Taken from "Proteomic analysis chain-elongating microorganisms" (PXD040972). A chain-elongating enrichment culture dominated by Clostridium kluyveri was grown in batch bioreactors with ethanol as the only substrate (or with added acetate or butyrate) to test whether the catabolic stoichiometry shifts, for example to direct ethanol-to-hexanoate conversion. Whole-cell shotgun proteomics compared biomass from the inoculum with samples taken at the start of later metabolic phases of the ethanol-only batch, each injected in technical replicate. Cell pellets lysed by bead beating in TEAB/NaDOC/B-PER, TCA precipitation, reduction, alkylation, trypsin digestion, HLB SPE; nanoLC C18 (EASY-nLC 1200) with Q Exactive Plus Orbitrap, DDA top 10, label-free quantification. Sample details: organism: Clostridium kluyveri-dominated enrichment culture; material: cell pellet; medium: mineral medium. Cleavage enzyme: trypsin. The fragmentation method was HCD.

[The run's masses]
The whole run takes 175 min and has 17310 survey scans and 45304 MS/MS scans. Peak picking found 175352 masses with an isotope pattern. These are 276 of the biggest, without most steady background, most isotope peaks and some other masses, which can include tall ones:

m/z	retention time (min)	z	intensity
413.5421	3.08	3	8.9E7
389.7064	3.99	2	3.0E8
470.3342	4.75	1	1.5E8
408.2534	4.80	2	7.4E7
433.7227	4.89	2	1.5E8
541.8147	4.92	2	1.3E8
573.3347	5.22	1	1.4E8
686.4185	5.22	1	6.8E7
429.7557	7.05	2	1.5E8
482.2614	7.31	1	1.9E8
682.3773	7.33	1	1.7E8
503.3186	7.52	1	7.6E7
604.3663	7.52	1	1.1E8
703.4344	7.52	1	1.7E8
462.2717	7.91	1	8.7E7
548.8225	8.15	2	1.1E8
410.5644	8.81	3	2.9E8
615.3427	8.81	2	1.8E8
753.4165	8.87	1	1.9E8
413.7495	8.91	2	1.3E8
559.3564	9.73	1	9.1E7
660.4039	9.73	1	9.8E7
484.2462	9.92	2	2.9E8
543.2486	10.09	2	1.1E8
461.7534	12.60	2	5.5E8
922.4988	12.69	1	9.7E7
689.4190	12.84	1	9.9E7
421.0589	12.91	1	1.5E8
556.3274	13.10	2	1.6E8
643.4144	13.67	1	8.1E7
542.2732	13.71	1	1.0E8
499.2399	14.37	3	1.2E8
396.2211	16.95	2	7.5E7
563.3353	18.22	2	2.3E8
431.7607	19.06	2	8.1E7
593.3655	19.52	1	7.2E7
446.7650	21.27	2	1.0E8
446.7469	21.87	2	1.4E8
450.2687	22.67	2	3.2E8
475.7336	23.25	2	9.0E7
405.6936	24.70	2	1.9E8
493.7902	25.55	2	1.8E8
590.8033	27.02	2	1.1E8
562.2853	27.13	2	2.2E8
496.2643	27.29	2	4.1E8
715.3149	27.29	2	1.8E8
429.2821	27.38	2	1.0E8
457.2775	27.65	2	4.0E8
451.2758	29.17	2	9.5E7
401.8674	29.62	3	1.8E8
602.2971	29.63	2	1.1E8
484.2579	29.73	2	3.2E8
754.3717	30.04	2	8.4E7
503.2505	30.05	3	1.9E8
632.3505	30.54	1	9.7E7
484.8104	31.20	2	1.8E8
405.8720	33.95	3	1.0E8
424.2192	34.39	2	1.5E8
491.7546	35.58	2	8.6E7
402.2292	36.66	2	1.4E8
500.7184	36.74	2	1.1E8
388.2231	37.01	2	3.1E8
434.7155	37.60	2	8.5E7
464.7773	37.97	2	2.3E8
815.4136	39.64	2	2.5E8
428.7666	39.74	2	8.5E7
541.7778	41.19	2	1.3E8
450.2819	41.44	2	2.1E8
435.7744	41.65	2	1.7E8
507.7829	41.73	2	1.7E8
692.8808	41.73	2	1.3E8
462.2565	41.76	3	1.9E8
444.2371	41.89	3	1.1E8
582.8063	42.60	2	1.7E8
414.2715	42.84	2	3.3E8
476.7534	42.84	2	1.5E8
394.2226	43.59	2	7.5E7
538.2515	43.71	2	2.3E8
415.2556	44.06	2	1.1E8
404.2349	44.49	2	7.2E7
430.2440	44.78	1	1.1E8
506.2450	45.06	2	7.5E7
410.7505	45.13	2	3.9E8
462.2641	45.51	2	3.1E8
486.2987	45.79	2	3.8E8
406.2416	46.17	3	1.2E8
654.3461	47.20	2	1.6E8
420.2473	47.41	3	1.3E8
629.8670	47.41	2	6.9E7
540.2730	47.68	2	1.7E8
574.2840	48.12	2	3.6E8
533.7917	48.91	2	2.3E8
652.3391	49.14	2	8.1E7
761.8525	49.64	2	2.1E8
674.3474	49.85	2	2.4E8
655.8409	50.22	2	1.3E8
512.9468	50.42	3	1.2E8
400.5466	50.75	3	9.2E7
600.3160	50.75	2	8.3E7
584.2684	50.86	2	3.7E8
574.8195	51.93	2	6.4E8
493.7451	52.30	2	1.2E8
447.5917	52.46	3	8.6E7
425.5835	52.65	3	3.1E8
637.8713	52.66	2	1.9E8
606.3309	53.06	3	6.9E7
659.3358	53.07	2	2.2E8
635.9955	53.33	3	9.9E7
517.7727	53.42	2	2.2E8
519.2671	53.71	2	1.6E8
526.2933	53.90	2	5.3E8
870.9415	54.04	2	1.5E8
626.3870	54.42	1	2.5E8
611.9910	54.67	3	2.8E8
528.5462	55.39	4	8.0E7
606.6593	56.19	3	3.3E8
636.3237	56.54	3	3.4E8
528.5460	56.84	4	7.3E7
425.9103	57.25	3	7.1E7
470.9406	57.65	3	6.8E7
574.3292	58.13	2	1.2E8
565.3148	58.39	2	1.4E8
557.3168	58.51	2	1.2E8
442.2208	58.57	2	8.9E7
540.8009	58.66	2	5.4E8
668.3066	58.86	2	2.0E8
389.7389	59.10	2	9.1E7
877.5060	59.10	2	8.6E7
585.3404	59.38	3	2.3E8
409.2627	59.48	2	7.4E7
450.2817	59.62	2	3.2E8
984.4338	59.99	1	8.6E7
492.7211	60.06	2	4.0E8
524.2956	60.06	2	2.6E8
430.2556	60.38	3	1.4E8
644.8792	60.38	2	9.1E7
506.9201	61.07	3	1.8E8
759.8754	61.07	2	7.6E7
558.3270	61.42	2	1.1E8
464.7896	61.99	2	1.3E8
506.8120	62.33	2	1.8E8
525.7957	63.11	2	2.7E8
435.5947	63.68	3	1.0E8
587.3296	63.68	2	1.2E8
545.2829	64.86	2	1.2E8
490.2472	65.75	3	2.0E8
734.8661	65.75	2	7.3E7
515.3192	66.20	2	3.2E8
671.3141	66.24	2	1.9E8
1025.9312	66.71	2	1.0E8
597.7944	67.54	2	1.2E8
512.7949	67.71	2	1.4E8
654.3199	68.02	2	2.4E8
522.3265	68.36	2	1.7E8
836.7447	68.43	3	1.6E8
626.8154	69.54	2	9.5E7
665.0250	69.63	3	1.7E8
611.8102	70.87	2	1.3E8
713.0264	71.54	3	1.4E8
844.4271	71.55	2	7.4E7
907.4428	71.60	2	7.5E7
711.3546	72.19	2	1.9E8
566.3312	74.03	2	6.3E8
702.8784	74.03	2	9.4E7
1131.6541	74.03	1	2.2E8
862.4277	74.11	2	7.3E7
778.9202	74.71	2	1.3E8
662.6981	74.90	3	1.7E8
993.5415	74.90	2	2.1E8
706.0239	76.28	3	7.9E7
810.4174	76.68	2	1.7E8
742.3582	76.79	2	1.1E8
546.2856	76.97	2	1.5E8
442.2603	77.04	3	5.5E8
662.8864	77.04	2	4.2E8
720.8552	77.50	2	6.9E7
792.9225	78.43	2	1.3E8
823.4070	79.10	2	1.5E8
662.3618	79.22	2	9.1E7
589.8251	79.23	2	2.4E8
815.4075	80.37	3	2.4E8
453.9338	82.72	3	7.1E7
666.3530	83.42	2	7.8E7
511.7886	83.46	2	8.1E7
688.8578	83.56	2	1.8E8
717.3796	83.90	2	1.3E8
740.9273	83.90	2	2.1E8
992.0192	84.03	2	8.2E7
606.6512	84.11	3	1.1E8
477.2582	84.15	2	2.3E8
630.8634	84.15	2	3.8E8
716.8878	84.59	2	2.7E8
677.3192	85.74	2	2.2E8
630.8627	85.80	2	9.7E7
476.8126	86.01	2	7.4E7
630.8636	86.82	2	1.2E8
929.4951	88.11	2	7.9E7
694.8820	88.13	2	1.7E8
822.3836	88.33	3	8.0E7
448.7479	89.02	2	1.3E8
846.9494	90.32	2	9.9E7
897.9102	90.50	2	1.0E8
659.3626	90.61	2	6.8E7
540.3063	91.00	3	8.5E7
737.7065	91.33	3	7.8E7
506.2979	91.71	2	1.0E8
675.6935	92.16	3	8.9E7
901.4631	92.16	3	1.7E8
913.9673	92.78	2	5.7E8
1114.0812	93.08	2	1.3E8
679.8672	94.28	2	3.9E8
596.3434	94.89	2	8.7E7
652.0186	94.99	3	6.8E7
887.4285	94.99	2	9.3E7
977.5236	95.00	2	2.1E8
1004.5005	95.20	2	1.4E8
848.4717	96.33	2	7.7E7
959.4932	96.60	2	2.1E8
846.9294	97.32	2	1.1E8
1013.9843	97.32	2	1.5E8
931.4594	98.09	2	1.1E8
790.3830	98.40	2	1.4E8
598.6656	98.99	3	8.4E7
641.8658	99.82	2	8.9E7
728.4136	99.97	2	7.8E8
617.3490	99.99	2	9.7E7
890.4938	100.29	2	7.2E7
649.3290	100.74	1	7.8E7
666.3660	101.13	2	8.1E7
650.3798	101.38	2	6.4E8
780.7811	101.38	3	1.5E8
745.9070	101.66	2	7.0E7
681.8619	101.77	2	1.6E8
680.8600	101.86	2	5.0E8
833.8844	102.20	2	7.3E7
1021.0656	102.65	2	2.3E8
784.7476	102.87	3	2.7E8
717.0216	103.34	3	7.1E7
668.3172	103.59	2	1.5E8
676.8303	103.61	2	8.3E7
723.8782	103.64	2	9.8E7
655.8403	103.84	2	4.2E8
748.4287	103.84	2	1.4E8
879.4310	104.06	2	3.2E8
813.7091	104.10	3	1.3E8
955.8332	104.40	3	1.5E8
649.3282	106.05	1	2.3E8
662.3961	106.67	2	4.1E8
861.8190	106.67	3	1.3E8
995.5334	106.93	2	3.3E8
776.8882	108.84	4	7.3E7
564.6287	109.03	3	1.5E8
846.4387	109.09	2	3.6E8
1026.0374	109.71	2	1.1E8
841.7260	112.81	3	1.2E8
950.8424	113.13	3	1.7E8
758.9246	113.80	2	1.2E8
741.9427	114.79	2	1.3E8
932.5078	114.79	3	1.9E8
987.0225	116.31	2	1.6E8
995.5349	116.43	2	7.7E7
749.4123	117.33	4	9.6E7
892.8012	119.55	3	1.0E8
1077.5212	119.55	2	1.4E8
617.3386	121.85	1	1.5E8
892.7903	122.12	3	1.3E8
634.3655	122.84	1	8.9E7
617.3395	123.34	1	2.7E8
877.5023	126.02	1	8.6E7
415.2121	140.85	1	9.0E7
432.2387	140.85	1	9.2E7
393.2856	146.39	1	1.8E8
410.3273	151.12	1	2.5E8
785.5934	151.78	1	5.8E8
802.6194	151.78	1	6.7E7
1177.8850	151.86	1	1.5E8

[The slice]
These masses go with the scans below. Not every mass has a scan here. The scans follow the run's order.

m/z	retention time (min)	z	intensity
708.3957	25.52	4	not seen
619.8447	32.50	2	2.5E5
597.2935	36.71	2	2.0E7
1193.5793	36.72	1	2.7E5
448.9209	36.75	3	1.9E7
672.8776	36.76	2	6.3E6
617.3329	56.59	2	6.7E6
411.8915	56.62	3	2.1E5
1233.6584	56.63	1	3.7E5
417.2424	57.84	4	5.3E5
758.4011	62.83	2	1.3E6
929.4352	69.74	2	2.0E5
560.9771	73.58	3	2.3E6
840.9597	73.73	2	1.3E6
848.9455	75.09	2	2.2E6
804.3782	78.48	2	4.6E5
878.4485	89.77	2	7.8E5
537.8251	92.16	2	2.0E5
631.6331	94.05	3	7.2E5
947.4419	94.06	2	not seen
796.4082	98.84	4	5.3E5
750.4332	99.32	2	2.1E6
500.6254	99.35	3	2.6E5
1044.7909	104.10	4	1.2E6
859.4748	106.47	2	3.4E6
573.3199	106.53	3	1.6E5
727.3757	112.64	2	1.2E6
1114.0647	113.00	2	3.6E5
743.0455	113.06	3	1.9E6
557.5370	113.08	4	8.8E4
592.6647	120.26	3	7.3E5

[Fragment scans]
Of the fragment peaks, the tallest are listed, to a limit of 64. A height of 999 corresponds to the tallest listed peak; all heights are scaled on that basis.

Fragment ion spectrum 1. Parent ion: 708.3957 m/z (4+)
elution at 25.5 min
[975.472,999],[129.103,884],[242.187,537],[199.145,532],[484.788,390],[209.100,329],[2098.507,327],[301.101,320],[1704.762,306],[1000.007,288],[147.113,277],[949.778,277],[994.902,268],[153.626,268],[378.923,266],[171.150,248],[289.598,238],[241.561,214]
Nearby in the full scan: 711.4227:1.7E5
Plausible peptides: no reliable match

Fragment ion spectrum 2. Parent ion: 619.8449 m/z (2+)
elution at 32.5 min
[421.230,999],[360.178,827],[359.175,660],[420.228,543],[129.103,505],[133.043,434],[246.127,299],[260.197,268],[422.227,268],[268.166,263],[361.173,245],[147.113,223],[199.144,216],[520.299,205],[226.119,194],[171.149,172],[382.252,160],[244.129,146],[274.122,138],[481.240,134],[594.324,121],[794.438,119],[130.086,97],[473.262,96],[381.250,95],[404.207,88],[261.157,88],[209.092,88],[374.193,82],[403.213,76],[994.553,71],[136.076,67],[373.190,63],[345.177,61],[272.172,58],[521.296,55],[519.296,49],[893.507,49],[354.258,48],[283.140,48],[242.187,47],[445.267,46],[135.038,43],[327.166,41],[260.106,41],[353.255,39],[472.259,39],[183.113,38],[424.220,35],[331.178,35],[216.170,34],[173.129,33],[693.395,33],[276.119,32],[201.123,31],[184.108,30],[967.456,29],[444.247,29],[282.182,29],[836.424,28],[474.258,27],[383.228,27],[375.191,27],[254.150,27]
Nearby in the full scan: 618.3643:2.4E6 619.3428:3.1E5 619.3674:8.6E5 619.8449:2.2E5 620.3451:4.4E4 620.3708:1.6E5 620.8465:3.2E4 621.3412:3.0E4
Plausible peptides:
1. DKTVTVIGYNK at M+1 (99%)
Annotation: 129.103 [y_1-H2O], 147.113 [y_1], 226.119 [b_2-H2O], 244.129 [b_2], 481.240 [y_4], 594.324 [y_5], 794.438 [y_7], 130.086 [y_1-NH3], 261.157 [y_2], 994.553 [y_9], 136.076 [Y immonium], 345.177 [b_3], 893.507 [y_8], 327.166 [b_3-H2O], 424.220 [y_3], 693.395 [y_6], 444.247 [b_4]

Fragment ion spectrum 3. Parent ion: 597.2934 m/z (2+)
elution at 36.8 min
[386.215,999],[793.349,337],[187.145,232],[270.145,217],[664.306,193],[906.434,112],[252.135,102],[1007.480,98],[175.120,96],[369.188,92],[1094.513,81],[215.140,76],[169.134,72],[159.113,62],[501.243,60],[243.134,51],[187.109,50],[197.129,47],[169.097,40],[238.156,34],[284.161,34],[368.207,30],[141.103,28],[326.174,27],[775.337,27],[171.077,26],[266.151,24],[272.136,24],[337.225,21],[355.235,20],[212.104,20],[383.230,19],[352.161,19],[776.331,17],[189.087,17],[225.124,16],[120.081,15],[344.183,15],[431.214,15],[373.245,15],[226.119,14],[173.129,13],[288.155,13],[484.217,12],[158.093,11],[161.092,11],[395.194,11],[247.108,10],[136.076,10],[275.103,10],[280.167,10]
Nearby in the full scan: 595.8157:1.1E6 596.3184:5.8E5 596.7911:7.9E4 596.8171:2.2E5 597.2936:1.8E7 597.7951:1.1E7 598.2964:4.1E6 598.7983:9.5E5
Plausible peptides:
1. VSTIEYDPNR (99%)
Annotation: 386.215 [y_3], 793.349 [y_6], 187.145 [int TI-CO], 270.145 [b_3-H2O], 664.306 [y_5], 906.434 [y_7], 1007.480 [y_8], 175.120 [y_1], 369.188 [y_3-NH3], 1094.513 [y_9], 215.140 [int TI], 159.113 [a_2], 501.243 [y_4], 243.134 [int IE], 187.109 [b_2], 197.129 [int TI-H2O], 169.097 [b_2-H2O], 368.207 [y_3-H2O], 326.174 [int TIE-H2O], 775.337 [y_6-H2O], 171.077 [int ST-H2O], 272.136 [y_2-NH3], 212.104 [int PN], 383.230 [b_4-H2O], 189.087 [int ST], 225.124 [int IE-H2O], 344.183 [int TIE], 431.214 [int STIE], 288.155 [b_3], 484.217 [y_4-NH3], 158.093 [y_1-NH3], 161.092 [int ST-CO], 136.076 [Y immonium]

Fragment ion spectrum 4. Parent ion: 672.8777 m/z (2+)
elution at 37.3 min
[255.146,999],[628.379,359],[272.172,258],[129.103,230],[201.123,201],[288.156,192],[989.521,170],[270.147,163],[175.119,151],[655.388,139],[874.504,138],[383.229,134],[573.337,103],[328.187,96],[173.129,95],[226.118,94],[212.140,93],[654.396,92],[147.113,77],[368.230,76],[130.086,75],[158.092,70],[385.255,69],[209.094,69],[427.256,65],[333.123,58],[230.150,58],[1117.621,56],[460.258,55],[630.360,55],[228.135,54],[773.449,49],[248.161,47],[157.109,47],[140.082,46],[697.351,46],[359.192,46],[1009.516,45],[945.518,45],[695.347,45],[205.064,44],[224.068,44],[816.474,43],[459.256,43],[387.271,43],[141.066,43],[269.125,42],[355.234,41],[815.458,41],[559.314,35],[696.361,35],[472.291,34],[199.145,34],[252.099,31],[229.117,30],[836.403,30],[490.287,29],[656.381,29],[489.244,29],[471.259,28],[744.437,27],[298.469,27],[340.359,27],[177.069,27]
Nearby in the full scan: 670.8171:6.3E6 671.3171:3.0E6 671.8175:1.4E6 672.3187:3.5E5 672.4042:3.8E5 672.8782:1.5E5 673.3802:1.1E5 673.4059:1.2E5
Plausible peptides:
1. INKDTTVGEVIR (99%)
Annotation: 989.521 [y_9], 175.119 [y_1], 655.388 [y_6-NH3], 874.504 [y_8], 573.337 [y_5], 328.187 [y_6-NH3++], 654.396 [y_6-H2O], 158.092 [y_1-NH3], 1117.621 [y_10], 228.135 [b_2], 773.449 [y_7], 157.109 [y_1-H2O], 359.192 [int TTVG], 387.271 [y_3], 559.314 [y_10++], 471.259 [b_4]

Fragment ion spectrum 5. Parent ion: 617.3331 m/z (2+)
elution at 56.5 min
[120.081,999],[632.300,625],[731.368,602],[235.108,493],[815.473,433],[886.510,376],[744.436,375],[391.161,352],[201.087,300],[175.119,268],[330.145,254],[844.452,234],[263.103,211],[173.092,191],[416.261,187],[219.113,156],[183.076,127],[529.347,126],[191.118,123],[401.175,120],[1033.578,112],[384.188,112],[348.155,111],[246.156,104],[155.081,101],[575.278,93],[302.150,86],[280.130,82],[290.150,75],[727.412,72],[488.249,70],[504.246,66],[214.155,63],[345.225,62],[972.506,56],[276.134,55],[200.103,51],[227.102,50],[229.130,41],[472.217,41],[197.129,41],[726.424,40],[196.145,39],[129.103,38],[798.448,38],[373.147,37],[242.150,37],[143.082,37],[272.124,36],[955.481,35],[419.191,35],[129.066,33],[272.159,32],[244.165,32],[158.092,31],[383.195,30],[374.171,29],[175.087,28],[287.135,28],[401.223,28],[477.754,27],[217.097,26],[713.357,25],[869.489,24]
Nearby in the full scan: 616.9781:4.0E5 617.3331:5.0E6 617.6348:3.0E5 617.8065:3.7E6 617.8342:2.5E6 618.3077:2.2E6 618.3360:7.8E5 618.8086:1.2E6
Plausible peptides:
1. EAFAAQSIAVAR (99%)
Annotation: 120.081 [F immonium], 815.473 [y_8], 886.510 [y_9], 744.436 [y_7], 201.087 [b_2], 175.119 [y_1], 330.145 [b_3-H2O], 173.092 [a_2], 416.261 [y_4], 219.113 [int AF], 183.076 [b_2-H2O], 529.347 [y_5], 191.118 [int AF-CO], 1033.578 [y_10], 348.155 [b_3], 246.156 [y_2], 290.150 [int AFA], 727.412 [y_7-NH3], 345.225 [y_3], 200.103 [int AQ], 229.130 [y_2-NH3], 472.217 [b_5-H2O], 726.424 [y_7-H2O], 798.448 [y_8-NH3], 242.150 [int AVA], 143.082 [int AA], 419.191 [b_4], 272.159 [int SIA], 158.092 [y_1-NH3], 287.135 [int AQS], 869.489 [y_9-NH3]

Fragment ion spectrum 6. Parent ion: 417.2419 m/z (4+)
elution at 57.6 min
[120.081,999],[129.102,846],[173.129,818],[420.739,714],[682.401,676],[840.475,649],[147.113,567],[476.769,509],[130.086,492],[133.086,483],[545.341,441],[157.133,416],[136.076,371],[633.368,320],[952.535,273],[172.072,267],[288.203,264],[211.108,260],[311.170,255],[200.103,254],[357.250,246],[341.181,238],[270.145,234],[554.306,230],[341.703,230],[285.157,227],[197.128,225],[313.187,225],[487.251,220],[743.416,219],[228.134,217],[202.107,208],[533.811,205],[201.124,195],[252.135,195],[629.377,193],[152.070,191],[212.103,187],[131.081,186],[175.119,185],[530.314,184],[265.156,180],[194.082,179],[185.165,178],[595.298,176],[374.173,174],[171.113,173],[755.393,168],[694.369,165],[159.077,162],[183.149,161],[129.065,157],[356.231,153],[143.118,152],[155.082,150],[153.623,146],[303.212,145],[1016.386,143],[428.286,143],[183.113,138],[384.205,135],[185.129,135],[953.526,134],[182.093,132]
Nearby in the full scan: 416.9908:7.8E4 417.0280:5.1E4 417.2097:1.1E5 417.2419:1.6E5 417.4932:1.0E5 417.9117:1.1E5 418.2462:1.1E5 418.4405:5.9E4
Plausible peptides:
1. LSSAQILGNVHEIRK at M+1 (99%)
Annotation: 129.102 [y_1-H2O], 173.129 [a_2], 682.401 [y_5], 147.113 [y_1], 476.769 [y_8++], 130.086 [y_1-NH3], 545.341 [y_4], 952.535 [y_8], 341.181 [b_4-H2O], 270.145 [b_3-H2O], 341.703 [y_5++], 285.157 [int LGN], 313.187 [int AQI], 487.251 [b_5], 228.134 [y_5+++], 201.124 [b_2], 303.212 [y_2], 183.113 [b_2-H2O]

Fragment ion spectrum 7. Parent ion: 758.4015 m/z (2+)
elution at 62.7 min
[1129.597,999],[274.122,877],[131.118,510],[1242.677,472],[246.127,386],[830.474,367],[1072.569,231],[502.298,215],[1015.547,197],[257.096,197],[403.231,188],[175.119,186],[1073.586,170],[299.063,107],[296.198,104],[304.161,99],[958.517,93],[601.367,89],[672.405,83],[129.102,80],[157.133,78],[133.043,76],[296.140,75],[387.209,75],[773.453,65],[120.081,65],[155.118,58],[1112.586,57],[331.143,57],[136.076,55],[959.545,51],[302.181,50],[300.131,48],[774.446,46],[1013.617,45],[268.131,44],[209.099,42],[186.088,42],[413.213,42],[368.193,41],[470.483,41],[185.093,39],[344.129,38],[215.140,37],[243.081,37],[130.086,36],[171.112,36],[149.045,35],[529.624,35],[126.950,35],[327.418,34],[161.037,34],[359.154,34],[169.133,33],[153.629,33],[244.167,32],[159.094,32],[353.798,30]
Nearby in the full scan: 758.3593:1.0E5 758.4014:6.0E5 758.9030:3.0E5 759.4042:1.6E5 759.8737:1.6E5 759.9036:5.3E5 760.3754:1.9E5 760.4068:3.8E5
Plausible peptides:
1. LC(cam)IGGGQGTAVVVER (99%)
Annotation: 1129.597 [y_12], 274.122 [b_2], 1242.677 [y_13], 246.127 [a_2], 830.474 [y_8], 1072.569 [y_11], 502.298 [y_4], 1015.547 [y_10], 403.231 [y_3], 175.119 [y_1], 304.161 [y_2], 601.367 [y_5], 672.405 [y_6], 133.043 [C(cam) immonium], 387.209 [b_3], 773.453 [y_7], 331.143 [int C(cam)IG], 300.131 [int GGGQ], 186.088 [int GQ], 171.112 [int IG]

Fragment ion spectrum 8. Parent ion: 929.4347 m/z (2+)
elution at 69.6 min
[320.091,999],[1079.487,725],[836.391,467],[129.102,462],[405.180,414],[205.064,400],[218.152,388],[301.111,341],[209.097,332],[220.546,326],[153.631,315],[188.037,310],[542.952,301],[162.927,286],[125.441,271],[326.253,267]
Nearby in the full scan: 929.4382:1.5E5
Plausible peptides:
1. GM(ox)DIVFVTTANTDEEAK at M+1 (75%)
Annotation: 320.091 [b_3], 1079.487 [y_10], 129.102 [y_1-H2O], 205.064 [b_2], 218.152 [y_2]

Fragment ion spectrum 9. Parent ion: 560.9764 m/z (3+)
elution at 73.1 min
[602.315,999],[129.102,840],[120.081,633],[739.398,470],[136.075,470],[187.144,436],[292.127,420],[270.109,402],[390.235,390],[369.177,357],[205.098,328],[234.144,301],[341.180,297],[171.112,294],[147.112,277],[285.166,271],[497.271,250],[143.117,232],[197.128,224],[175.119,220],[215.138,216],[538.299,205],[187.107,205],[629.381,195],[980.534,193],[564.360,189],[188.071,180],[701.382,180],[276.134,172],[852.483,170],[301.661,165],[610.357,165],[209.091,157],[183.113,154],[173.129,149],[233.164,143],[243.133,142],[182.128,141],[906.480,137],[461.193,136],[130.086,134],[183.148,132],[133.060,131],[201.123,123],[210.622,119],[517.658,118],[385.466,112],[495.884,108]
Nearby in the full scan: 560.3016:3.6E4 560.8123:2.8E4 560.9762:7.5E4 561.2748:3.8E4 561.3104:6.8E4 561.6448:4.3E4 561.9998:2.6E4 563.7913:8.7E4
Plausible peptides:
1. KPGDVIEIQVPDGVSK (99%)
Annotation: 602.315 [y_6], 129.102 [y_1-H2O], 739.398 [b_7], 270.109 [int PGD], 390.235 [y_4], 369.177 [int PGDV], 234.144 [y_2], 147.112 [y_1], 497.271 [b_5], 187.107 [y_4-NH3++], 980.534 [b_9], 701.382 [y_7], 852.483 [b_8], 301.661 [y_6++], 610.357 [b_6], 130.086 [y_1-NH3]

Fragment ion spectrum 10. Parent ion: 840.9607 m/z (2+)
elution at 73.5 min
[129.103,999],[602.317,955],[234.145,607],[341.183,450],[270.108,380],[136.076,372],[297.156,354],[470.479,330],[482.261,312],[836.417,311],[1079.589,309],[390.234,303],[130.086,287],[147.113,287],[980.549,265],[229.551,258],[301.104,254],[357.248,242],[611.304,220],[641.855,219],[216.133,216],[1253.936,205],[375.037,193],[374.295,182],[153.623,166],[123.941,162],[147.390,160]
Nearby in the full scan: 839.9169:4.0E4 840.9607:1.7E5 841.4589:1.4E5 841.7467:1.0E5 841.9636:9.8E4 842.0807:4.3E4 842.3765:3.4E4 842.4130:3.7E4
The same neutral mass as scan 9, in a different charge state and at about the same time. Recurring here: that scan's b_9, y_1, y_2, y_4 and y_6.
Plausible peptides:
1. KPGDVIEIQVPDGVSK (90%)
Annotation: 129.103 [y_1-H2O], 602.317 [y_6], 234.145 [y_2], 270.108 [int PGD], 482.261 [b_9-NH3++], 1079.589 [b_10], 390.234 [y_4], 130.086 [y_1-NH3], 147.113 [y_1], 980.549 [b_9], 611.304 [int PGDVIE], 216.133 [y_2-H2O]

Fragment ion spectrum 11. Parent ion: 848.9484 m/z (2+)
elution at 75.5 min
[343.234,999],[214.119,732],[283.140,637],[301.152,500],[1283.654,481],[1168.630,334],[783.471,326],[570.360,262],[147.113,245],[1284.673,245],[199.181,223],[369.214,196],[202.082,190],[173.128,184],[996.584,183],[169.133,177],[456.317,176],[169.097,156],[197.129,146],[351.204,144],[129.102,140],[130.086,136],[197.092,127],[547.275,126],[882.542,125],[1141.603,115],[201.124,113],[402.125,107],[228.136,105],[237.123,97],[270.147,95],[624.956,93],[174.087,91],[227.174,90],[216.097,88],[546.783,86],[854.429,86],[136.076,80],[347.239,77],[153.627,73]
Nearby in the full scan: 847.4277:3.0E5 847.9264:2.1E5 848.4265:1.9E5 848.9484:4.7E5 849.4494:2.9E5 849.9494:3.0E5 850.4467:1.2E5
Plausible peptides:
1. VNSIDGDNVNVNLPVK (99%)
Annotation: 343.234 [y_3], 214.119 [b_2], 283.140 [b_3-H2O], 301.152 [b_3], 1283.654 [y_12], 1168.630 [y_11], 783.471 [y_7], 570.360 [y_5], 147.113 [y_1], 202.082 [int NS], 173.128 [int SI-CO], 996.584 [y_9], 169.133 [int PV-CO], 456.317 [y_4], 197.129 [int PV], 129.102 [y_1-H2O], 130.086 [y_1-NH3], 197.092 [b_2-NH3], 882.542 [y_8], 201.124 [int SI], 402.125 [int DGDN], 228.136 [int NL], 174.087 [int NS-CO]

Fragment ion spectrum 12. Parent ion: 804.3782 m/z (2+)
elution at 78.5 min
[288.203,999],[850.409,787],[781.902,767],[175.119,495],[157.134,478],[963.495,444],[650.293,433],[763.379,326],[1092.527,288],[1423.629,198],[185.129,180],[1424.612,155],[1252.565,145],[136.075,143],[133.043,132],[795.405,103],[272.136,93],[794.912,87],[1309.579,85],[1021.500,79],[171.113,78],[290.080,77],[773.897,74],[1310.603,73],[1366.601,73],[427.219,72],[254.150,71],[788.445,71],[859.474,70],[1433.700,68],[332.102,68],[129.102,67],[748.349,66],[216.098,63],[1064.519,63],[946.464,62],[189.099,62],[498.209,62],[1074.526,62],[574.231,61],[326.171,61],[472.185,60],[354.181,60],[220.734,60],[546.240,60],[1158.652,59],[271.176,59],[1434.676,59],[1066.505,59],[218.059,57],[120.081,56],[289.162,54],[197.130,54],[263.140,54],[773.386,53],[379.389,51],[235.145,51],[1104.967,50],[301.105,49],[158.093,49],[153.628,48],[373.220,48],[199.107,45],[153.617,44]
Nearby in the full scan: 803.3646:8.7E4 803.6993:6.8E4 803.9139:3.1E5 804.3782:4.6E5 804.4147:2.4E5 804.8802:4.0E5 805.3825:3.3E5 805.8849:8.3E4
Plausible peptides:
1. ALGGGC(cam)ELSLSC(cam)DIR (99%)
Annotation: 288.203 [y_2], 850.409 [y_7], 175.119 [y_1], 157.134 [a_2], 963.495 [y_8], 650.293 [y_5], 763.379 [y_6], 1092.527 [y_9], 1423.629 [y_13], 185.129 [b_2], 1252.565 [y_10], 133.043 [C(cam) immonium], 1309.579 [y_11], 171.113 [int LG], 290.080 [int C(cam)E], 1366.601 [y_12], 332.102 [int GGGC(cam)], 946.464 [y_8-NH3], 498.209 [b_6-H2O], 1074.526 [y_9-H2O], 546.240 [y_4-NH3], 271.176 [y_2-NH3], 218.059 [int GC(cam)], 158.093 [y_1-NH3]

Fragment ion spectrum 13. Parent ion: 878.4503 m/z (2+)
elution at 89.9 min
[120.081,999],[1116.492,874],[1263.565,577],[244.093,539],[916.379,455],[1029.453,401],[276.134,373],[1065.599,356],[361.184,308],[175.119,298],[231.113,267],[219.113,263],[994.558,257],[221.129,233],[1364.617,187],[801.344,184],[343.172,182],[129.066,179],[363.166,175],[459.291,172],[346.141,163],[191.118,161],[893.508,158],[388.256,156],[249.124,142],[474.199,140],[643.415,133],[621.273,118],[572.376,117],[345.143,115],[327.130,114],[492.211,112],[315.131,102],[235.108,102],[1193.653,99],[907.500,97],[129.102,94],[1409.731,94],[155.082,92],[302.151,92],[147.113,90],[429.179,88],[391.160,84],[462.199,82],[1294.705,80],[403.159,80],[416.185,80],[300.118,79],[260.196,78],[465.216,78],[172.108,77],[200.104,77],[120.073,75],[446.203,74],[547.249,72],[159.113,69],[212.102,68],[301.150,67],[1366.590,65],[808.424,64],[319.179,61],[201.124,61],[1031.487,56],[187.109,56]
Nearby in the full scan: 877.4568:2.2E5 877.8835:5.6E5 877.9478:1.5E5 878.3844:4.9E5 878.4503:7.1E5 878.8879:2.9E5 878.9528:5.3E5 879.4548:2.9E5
Plausible peptides:
1. FAGADTQATSYALAGALK (99%)
Annotation: 120.081 [F immonium], 244.093 [int GAD], 276.134 [b_3], 1065.599 [y_11], 219.113 [b_2], 994.558 [y_10], 459.291 [y_5], 191.118 [a_2], 893.508 [y_9], 388.256 [y_4], 643.415 [y_7], 572.376 [y_6], 345.143 [int DTQ], 327.130 [int DTQ-H2O], 315.131 [int AGAD], 1193.653 [y_12], 129.102 [y_1-H2O], 1409.731 [y_14], 147.113 [y_1], 462.199 [b_5], 1294.705 [y_13], 260.196 [y_2], 200.104 [int AGA], 301.150 [int TQA]

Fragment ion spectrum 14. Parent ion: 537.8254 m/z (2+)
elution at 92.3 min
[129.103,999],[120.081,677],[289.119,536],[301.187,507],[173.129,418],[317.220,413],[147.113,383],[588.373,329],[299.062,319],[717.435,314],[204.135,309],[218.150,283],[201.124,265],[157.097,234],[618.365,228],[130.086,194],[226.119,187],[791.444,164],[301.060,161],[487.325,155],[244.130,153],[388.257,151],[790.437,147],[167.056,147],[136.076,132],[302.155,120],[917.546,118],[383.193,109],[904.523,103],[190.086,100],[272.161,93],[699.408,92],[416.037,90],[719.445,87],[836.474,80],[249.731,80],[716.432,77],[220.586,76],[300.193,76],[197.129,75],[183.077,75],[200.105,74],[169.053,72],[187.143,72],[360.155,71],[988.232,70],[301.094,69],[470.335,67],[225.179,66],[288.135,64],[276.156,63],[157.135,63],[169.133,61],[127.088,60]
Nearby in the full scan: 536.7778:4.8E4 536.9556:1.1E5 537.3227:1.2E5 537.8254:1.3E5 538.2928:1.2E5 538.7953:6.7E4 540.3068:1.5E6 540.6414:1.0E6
Plausible peptides:
1. GVSIVMGIIGK at M+1 (99%)
Annotation: 129.103 [a_2], 317.220 [y_3], 147.113 [y_1], 717.435 [y_7], 204.135 [y_2], 157.097 [b_2], 618.365 [y_6], 130.086 [y_1-NH3], 226.119 [b_3-H2O], 487.325 [y_5], 244.130 [b_3], 302.155 [int MGI], 917.546 [y_9], 300.193 [y_3-NH3]

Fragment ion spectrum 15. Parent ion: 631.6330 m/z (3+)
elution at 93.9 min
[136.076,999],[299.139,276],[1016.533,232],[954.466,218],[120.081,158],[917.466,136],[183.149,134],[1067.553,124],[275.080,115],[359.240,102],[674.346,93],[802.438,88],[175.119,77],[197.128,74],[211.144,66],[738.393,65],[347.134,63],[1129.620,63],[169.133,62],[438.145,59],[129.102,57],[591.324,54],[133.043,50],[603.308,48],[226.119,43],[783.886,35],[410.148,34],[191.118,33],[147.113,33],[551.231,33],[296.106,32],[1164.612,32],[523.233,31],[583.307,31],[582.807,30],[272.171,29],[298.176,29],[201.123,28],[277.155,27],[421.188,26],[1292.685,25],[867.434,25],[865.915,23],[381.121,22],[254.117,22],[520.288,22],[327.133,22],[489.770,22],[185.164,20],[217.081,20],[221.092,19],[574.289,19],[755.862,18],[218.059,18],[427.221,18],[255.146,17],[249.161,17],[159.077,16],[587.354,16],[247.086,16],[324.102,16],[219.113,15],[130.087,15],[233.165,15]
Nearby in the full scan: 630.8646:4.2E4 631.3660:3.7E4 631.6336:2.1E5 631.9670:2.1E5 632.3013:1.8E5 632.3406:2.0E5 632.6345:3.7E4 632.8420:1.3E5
Plausible peptides:
1. YYGGC(cam)YIVDKAEDLAR (99%)
Annotation: 136.076 [Y immonium], 299.139 [a_2], 1016.533 [y_9], 917.466 [y_8], 275.080 [int GGC(cam)], 359.240 [y_3], 674.346 [y_6], 802.438 [y_7], 175.119 [y_1], 1129.620 [y_10], 438.145 [int YGGC(cam)], 133.043 [C(cam) immonium], 603.308 [y_5], 783.886 [y_14++], 296.106 [int C(cam)Y-CO], 277.155 [int YI], 1292.685 [y_11], 381.121 [int GC(cam)Y], 327.133 [b_2], 221.092 [int YG], 218.059 [int GC(cam)], 249.161 [int YI-CO], 324.102 [int C(cam)Y]

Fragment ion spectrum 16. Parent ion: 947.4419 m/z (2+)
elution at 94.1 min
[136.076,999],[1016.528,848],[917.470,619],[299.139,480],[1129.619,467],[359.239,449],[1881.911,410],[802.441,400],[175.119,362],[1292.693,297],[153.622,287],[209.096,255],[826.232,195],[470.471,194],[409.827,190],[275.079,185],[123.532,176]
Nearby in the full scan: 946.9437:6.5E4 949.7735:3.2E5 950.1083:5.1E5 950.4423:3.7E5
Plausible peptides:
1. YYGGC(cam)YIVDKAEDLAR at M+1 (90%)
Annotation: 136.076 [Y immonium], 1016.528 [y_9], 917.470 [y_8], 299.139 [a_2], 1129.619 [y_10], 359.239 [y_3], 802.441 [y_7], 175.119 [y_1], 1292.693 [y_11], 275.079 [int GGC(cam)]

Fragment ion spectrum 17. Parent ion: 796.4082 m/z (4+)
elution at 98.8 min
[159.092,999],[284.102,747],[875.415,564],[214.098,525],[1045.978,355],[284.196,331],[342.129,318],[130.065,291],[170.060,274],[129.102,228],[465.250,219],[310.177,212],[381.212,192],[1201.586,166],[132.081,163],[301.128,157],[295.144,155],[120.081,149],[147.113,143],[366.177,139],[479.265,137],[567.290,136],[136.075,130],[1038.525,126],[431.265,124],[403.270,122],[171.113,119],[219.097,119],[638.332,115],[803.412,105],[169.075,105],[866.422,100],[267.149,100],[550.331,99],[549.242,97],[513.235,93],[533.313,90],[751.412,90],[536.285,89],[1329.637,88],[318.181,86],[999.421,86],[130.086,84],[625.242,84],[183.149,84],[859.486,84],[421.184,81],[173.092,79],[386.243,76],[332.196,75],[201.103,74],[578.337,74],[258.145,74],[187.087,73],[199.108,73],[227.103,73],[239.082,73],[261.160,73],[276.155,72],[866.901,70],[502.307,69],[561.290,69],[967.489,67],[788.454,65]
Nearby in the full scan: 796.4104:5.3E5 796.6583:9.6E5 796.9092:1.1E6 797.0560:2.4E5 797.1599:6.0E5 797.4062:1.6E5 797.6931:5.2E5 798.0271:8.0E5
Plausible peptides:
1. AEEVHHAKEEGVQFHLLTNPIEILGDEK (60%)
Annotation: 129.102 [y_1-H2O], 120.081 [F immonium], 147.113 [y_1], 803.412 [y_7], 130.086 [y_1-NH3], 173.092 [a_2], 258.145 [y_2-H2O], 187.087 [y_3-H2O++], 276.155 [y_2], 561.290 [y_5]

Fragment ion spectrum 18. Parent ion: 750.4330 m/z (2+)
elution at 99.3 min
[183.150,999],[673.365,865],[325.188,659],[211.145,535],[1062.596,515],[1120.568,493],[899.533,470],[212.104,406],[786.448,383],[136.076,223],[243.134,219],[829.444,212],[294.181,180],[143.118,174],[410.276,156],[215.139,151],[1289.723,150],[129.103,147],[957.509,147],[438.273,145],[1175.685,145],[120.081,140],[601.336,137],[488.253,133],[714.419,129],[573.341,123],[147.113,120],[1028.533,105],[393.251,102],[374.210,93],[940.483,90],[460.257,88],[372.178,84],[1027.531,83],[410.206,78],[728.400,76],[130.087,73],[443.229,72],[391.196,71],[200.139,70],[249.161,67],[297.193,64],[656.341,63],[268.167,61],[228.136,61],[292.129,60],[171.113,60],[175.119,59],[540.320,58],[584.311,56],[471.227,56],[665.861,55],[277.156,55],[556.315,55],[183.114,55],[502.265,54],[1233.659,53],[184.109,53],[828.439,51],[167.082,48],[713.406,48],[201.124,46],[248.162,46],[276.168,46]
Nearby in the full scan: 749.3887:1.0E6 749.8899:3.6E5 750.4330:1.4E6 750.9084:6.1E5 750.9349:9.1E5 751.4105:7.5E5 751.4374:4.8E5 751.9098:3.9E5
Plausible peptides:
1. LPNLYLLPTAQTR (99%)
Annotation: 183.150 [a_2], 673.365 [y_6], 325.188 [b_3], 211.145 [b_2], 1062.596 [y_9], 899.533 [y_8], 212.104 [int PN], 786.448 [y_7], 136.076 [Y immonium], 410.276 [a_4], 1289.723 [y_11], 438.273 [b_4], 1175.685 [y_10], 601.336 [b_5], 488.253 [int PNLY], 714.419 [b_6], 573.341 [a_5], 391.196 [int NLY], 200.139 [int NL-CO], 249.161 [int LY-CO], 297.193 [a_3], 656.341 [y_6-NH3], 228.136 [int NL], 175.119 [y_1], 584.311 [b_5-NH3], 277.156 [int LY], 184.109 [int PN-CO], 276.168 [y_2]

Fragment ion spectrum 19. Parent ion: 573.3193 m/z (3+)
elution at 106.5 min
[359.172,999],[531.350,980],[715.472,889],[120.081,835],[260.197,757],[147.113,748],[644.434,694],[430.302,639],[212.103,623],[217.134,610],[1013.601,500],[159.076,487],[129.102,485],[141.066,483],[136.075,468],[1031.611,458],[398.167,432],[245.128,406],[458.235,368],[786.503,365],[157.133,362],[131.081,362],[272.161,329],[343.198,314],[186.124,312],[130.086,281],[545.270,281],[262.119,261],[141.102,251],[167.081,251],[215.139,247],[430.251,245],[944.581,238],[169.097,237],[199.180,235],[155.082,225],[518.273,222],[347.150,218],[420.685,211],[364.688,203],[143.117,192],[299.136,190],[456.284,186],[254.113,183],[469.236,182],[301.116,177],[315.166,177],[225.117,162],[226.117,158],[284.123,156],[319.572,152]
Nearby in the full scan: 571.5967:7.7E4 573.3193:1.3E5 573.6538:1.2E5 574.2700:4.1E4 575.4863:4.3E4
Plausible peptides:
1. ASAPFNVSGTAALTGILK (99%)
Annotation: 359.172 [int PFN], 531.350 [y_5], 715.472 [y_7], 120.081 [F immonium], 260.197 [y_2], 147.113 [y_1], 644.434 [y_6], 430.302 [y_4], 212.103 [b_3-H2O], 217.134 [int PF-CO], 1013.601 [y_11-H2O], 159.076 [b_2], 129.102 [y_1-H2O], 141.066 [b_2-H2O], 1031.611 [y_11], 245.128 [int PF], 786.503 [y_8], 131.081 [a_2], 272.161 [int LTG], 343.198 [int ALTG], 130.086 [y_1-NH3], 545.270 [int PFNVS], 262.119 [int FN], 141.102 [int AP-CO], 215.139 [int LT], 944.581 [y_10], 169.097 [int AP]

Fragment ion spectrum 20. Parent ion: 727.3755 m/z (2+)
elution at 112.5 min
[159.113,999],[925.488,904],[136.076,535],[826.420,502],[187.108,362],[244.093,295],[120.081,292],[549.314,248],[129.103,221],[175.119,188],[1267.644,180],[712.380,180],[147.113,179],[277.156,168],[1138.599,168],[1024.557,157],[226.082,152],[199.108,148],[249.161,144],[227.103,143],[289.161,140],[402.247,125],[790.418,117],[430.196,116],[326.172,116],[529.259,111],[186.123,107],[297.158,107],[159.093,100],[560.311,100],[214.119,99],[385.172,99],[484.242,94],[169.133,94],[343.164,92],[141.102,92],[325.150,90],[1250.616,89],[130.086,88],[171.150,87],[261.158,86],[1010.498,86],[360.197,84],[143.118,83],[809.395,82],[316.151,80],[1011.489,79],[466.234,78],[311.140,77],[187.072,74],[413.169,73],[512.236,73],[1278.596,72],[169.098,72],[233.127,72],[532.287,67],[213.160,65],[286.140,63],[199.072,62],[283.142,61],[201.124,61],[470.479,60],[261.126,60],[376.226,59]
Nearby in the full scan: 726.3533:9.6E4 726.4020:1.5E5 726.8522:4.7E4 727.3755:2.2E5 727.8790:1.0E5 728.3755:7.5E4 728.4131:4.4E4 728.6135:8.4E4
Plausible peptides:
1. SVENVVNYFLNR (99%)
Annotation: 159.113 [a_2], 925.488 [y_7], 136.076 [Y immonium], 826.420 [y_6], 187.108 [b_2], 244.093 [int EN], 120.081 [F immonium], 549.314 [y_4], 175.119 [y_1], 1267.644 [y_10], 712.380 [y_5], 1138.599 [y_9], 1024.557 [y_8], 226.082 [int EN-H2O], 289.161 [y_2], 402.247 [y_3], 430.196 [b_4], 529.259 [b_5], 186.123 [int NV-CO], 214.119 [int NV], 343.164 [int VEN], 325.150 [int VEN-H2O], 1250.616 [y_10-NH3], 261.158 [int FL], 809.395 [y_6-NH3], 316.151 [b_3], 311.140 [int YF], 413.169 [b_4-NH3], 512.236 [b_5-NH3], 169.098 [b_2-H2O], 532.287 [y_4-NH3], 283.142 [int YF-CO]

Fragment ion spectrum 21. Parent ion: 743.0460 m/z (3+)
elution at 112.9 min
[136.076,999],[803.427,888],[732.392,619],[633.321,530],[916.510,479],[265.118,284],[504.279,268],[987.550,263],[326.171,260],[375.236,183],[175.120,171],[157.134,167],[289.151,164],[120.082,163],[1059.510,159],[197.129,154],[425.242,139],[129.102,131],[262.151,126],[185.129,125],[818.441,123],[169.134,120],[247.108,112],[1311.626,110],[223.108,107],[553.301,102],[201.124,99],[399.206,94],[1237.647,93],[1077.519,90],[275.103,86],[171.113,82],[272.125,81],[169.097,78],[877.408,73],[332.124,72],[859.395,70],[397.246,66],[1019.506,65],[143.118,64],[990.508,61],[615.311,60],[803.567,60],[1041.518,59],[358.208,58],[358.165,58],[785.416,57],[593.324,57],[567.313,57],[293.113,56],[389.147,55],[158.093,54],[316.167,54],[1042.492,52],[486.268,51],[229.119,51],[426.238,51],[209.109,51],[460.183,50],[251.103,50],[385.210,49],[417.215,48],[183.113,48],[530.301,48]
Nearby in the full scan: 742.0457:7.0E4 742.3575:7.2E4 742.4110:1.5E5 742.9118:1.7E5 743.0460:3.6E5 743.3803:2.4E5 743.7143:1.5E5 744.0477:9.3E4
Plausible peptides:
1. EYGGAGKDVLSYAIAVEELSR (99%)
Annotation: 136.076 [Y immonium], 803.427 [y_7], 732.392 [y_6], 633.321 [y_5], 916.510 [y_8], 265.118 [a_2], 504.279 [y_4], 987.550 [y_9], 375.236 [y_3], 175.120 [y_1], 157.134 [int AI-CO], 1059.510 [b_11-H2O], 262.151 [y_2], 185.129 [int AI], 1311.626 [b_13], 223.108 [int SY-CO], 201.124 [int LS], 1237.647 [y_11], 1077.519 [b_11], 275.103 [b_2-H2O], 171.113 [int AV], 877.408 [b_9], 332.124 [b_3-H2O], 859.395 [b_9-H2O], 143.118 [int AV-CO], 615.311 [y_5-H2O], 358.208 [y_3-NH3], 358.165 [int VEE], 785.416 [y_7-H2O], 293.113 [b_2], 389.147 [b_4-H2O], 158.093 [y_1-NH3], 486.268 [y_4-H2O], 229.119 [int VE], 460.183 [b_5-H2O], 251.103 [int SY], 183.113 [int LS-H2O]

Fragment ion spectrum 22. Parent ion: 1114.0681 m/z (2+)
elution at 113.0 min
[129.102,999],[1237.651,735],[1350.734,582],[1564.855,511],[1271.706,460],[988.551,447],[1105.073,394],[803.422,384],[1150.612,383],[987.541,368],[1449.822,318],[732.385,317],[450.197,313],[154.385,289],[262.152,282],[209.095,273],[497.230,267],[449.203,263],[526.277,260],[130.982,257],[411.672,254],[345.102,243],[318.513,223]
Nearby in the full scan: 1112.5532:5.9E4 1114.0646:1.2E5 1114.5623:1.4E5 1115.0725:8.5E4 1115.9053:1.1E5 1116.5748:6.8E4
Same neutral mass as scan 21, at another charge and at about the same time. Shared peaks include scan 21's y_2, y_6, y_7, y_9 and y_11.
Plausible peptides:
1. EYGGAGKDVLSYAIAVEELSR (90%)
Annotation: 1237.651 [y_11], 1350.734 [y_12], 988.551 [y_9 isotope], 1105.073 [prec-H2O++], 803.422 [y_7], 1150.612 [y_10], 987.541 [y_9], 1449.822 [y_13], 732.385 [y_6], 262.152 [y_2]

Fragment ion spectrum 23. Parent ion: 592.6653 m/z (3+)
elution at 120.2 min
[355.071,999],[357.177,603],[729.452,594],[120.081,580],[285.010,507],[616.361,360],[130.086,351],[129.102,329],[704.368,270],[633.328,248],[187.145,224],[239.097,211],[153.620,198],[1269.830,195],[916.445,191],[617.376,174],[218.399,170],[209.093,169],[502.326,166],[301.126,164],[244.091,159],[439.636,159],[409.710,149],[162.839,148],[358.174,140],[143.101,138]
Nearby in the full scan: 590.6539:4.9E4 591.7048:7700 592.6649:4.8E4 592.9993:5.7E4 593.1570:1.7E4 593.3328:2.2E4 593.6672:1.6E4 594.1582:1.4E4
Plausible peptides:
1. KDELFAETIINELIK (90%)
Annotation: 357.177 [int INE], 729.452 [y_6], 120.081 [F immonium], 130.086 [y_1-NH3], 129.102 [y_1-H2O], 704.368 [b_6], 633.328 [b_5], 187.145 [y_3++], 916.445 [b_8-H2O], 502.326 [y_4]

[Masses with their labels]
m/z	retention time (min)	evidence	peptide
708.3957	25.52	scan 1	no label
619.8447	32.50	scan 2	DKTVTVIGYNK at M+1
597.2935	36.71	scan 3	VSTIEYDPNR
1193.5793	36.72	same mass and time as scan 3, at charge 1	VSTIEYDPNR
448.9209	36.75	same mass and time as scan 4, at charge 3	INKDTTVGEVIR
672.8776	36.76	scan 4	INKDTTVGEVIR
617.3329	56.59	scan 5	EAFAAQSIAVAR
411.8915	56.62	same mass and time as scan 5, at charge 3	EAFAAQSIAVAR
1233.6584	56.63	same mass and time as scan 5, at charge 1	EAFAAQSIAVAR
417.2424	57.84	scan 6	LSSAQILGNVHEIRK at M+1
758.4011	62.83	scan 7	LC(cam)IGGGQGTAVVVER
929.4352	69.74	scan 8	GM(ox)DIVFVTTANTDEEAK at M+1 (uncertain)
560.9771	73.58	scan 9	KPGDVIEIQVPDGVSK
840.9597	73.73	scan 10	KPGDVIEIQVPDGVSK
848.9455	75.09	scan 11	VNSIDGDNVNVNLPVK
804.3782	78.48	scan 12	ALGGGC(cam)ELSLSC(cam)DIR
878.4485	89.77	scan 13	FAGADTQATSYALAGALK
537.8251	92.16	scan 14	GVSIVMGIIGK at M+1
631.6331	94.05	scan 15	YYGGC(cam)YIVDKAEDLAR
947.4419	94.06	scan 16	YYGGC(cam)YIVDKAEDLAR at M+1
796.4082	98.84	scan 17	AEEVHHAKEEGVQFHLLTNPIEILGDEK (uncertain)
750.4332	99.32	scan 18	LPNLYLLPTAQTR
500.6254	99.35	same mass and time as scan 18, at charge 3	LPNLYLLPTAQTR
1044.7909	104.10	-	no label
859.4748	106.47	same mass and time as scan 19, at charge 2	ASAPFNVSGTAALTGILK
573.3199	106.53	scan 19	ASAPFNVSGTAALTGILK
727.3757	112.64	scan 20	SVENVVNYFLNR
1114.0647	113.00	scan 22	EYGGAGKDVLSYAIAVEELSR
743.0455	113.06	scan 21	EYGGAGKDVLSYAIAVEELSR
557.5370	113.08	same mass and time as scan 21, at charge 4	EYGGAGKDVLSYAIAVEELSR
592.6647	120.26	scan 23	KDELFAETIINELIK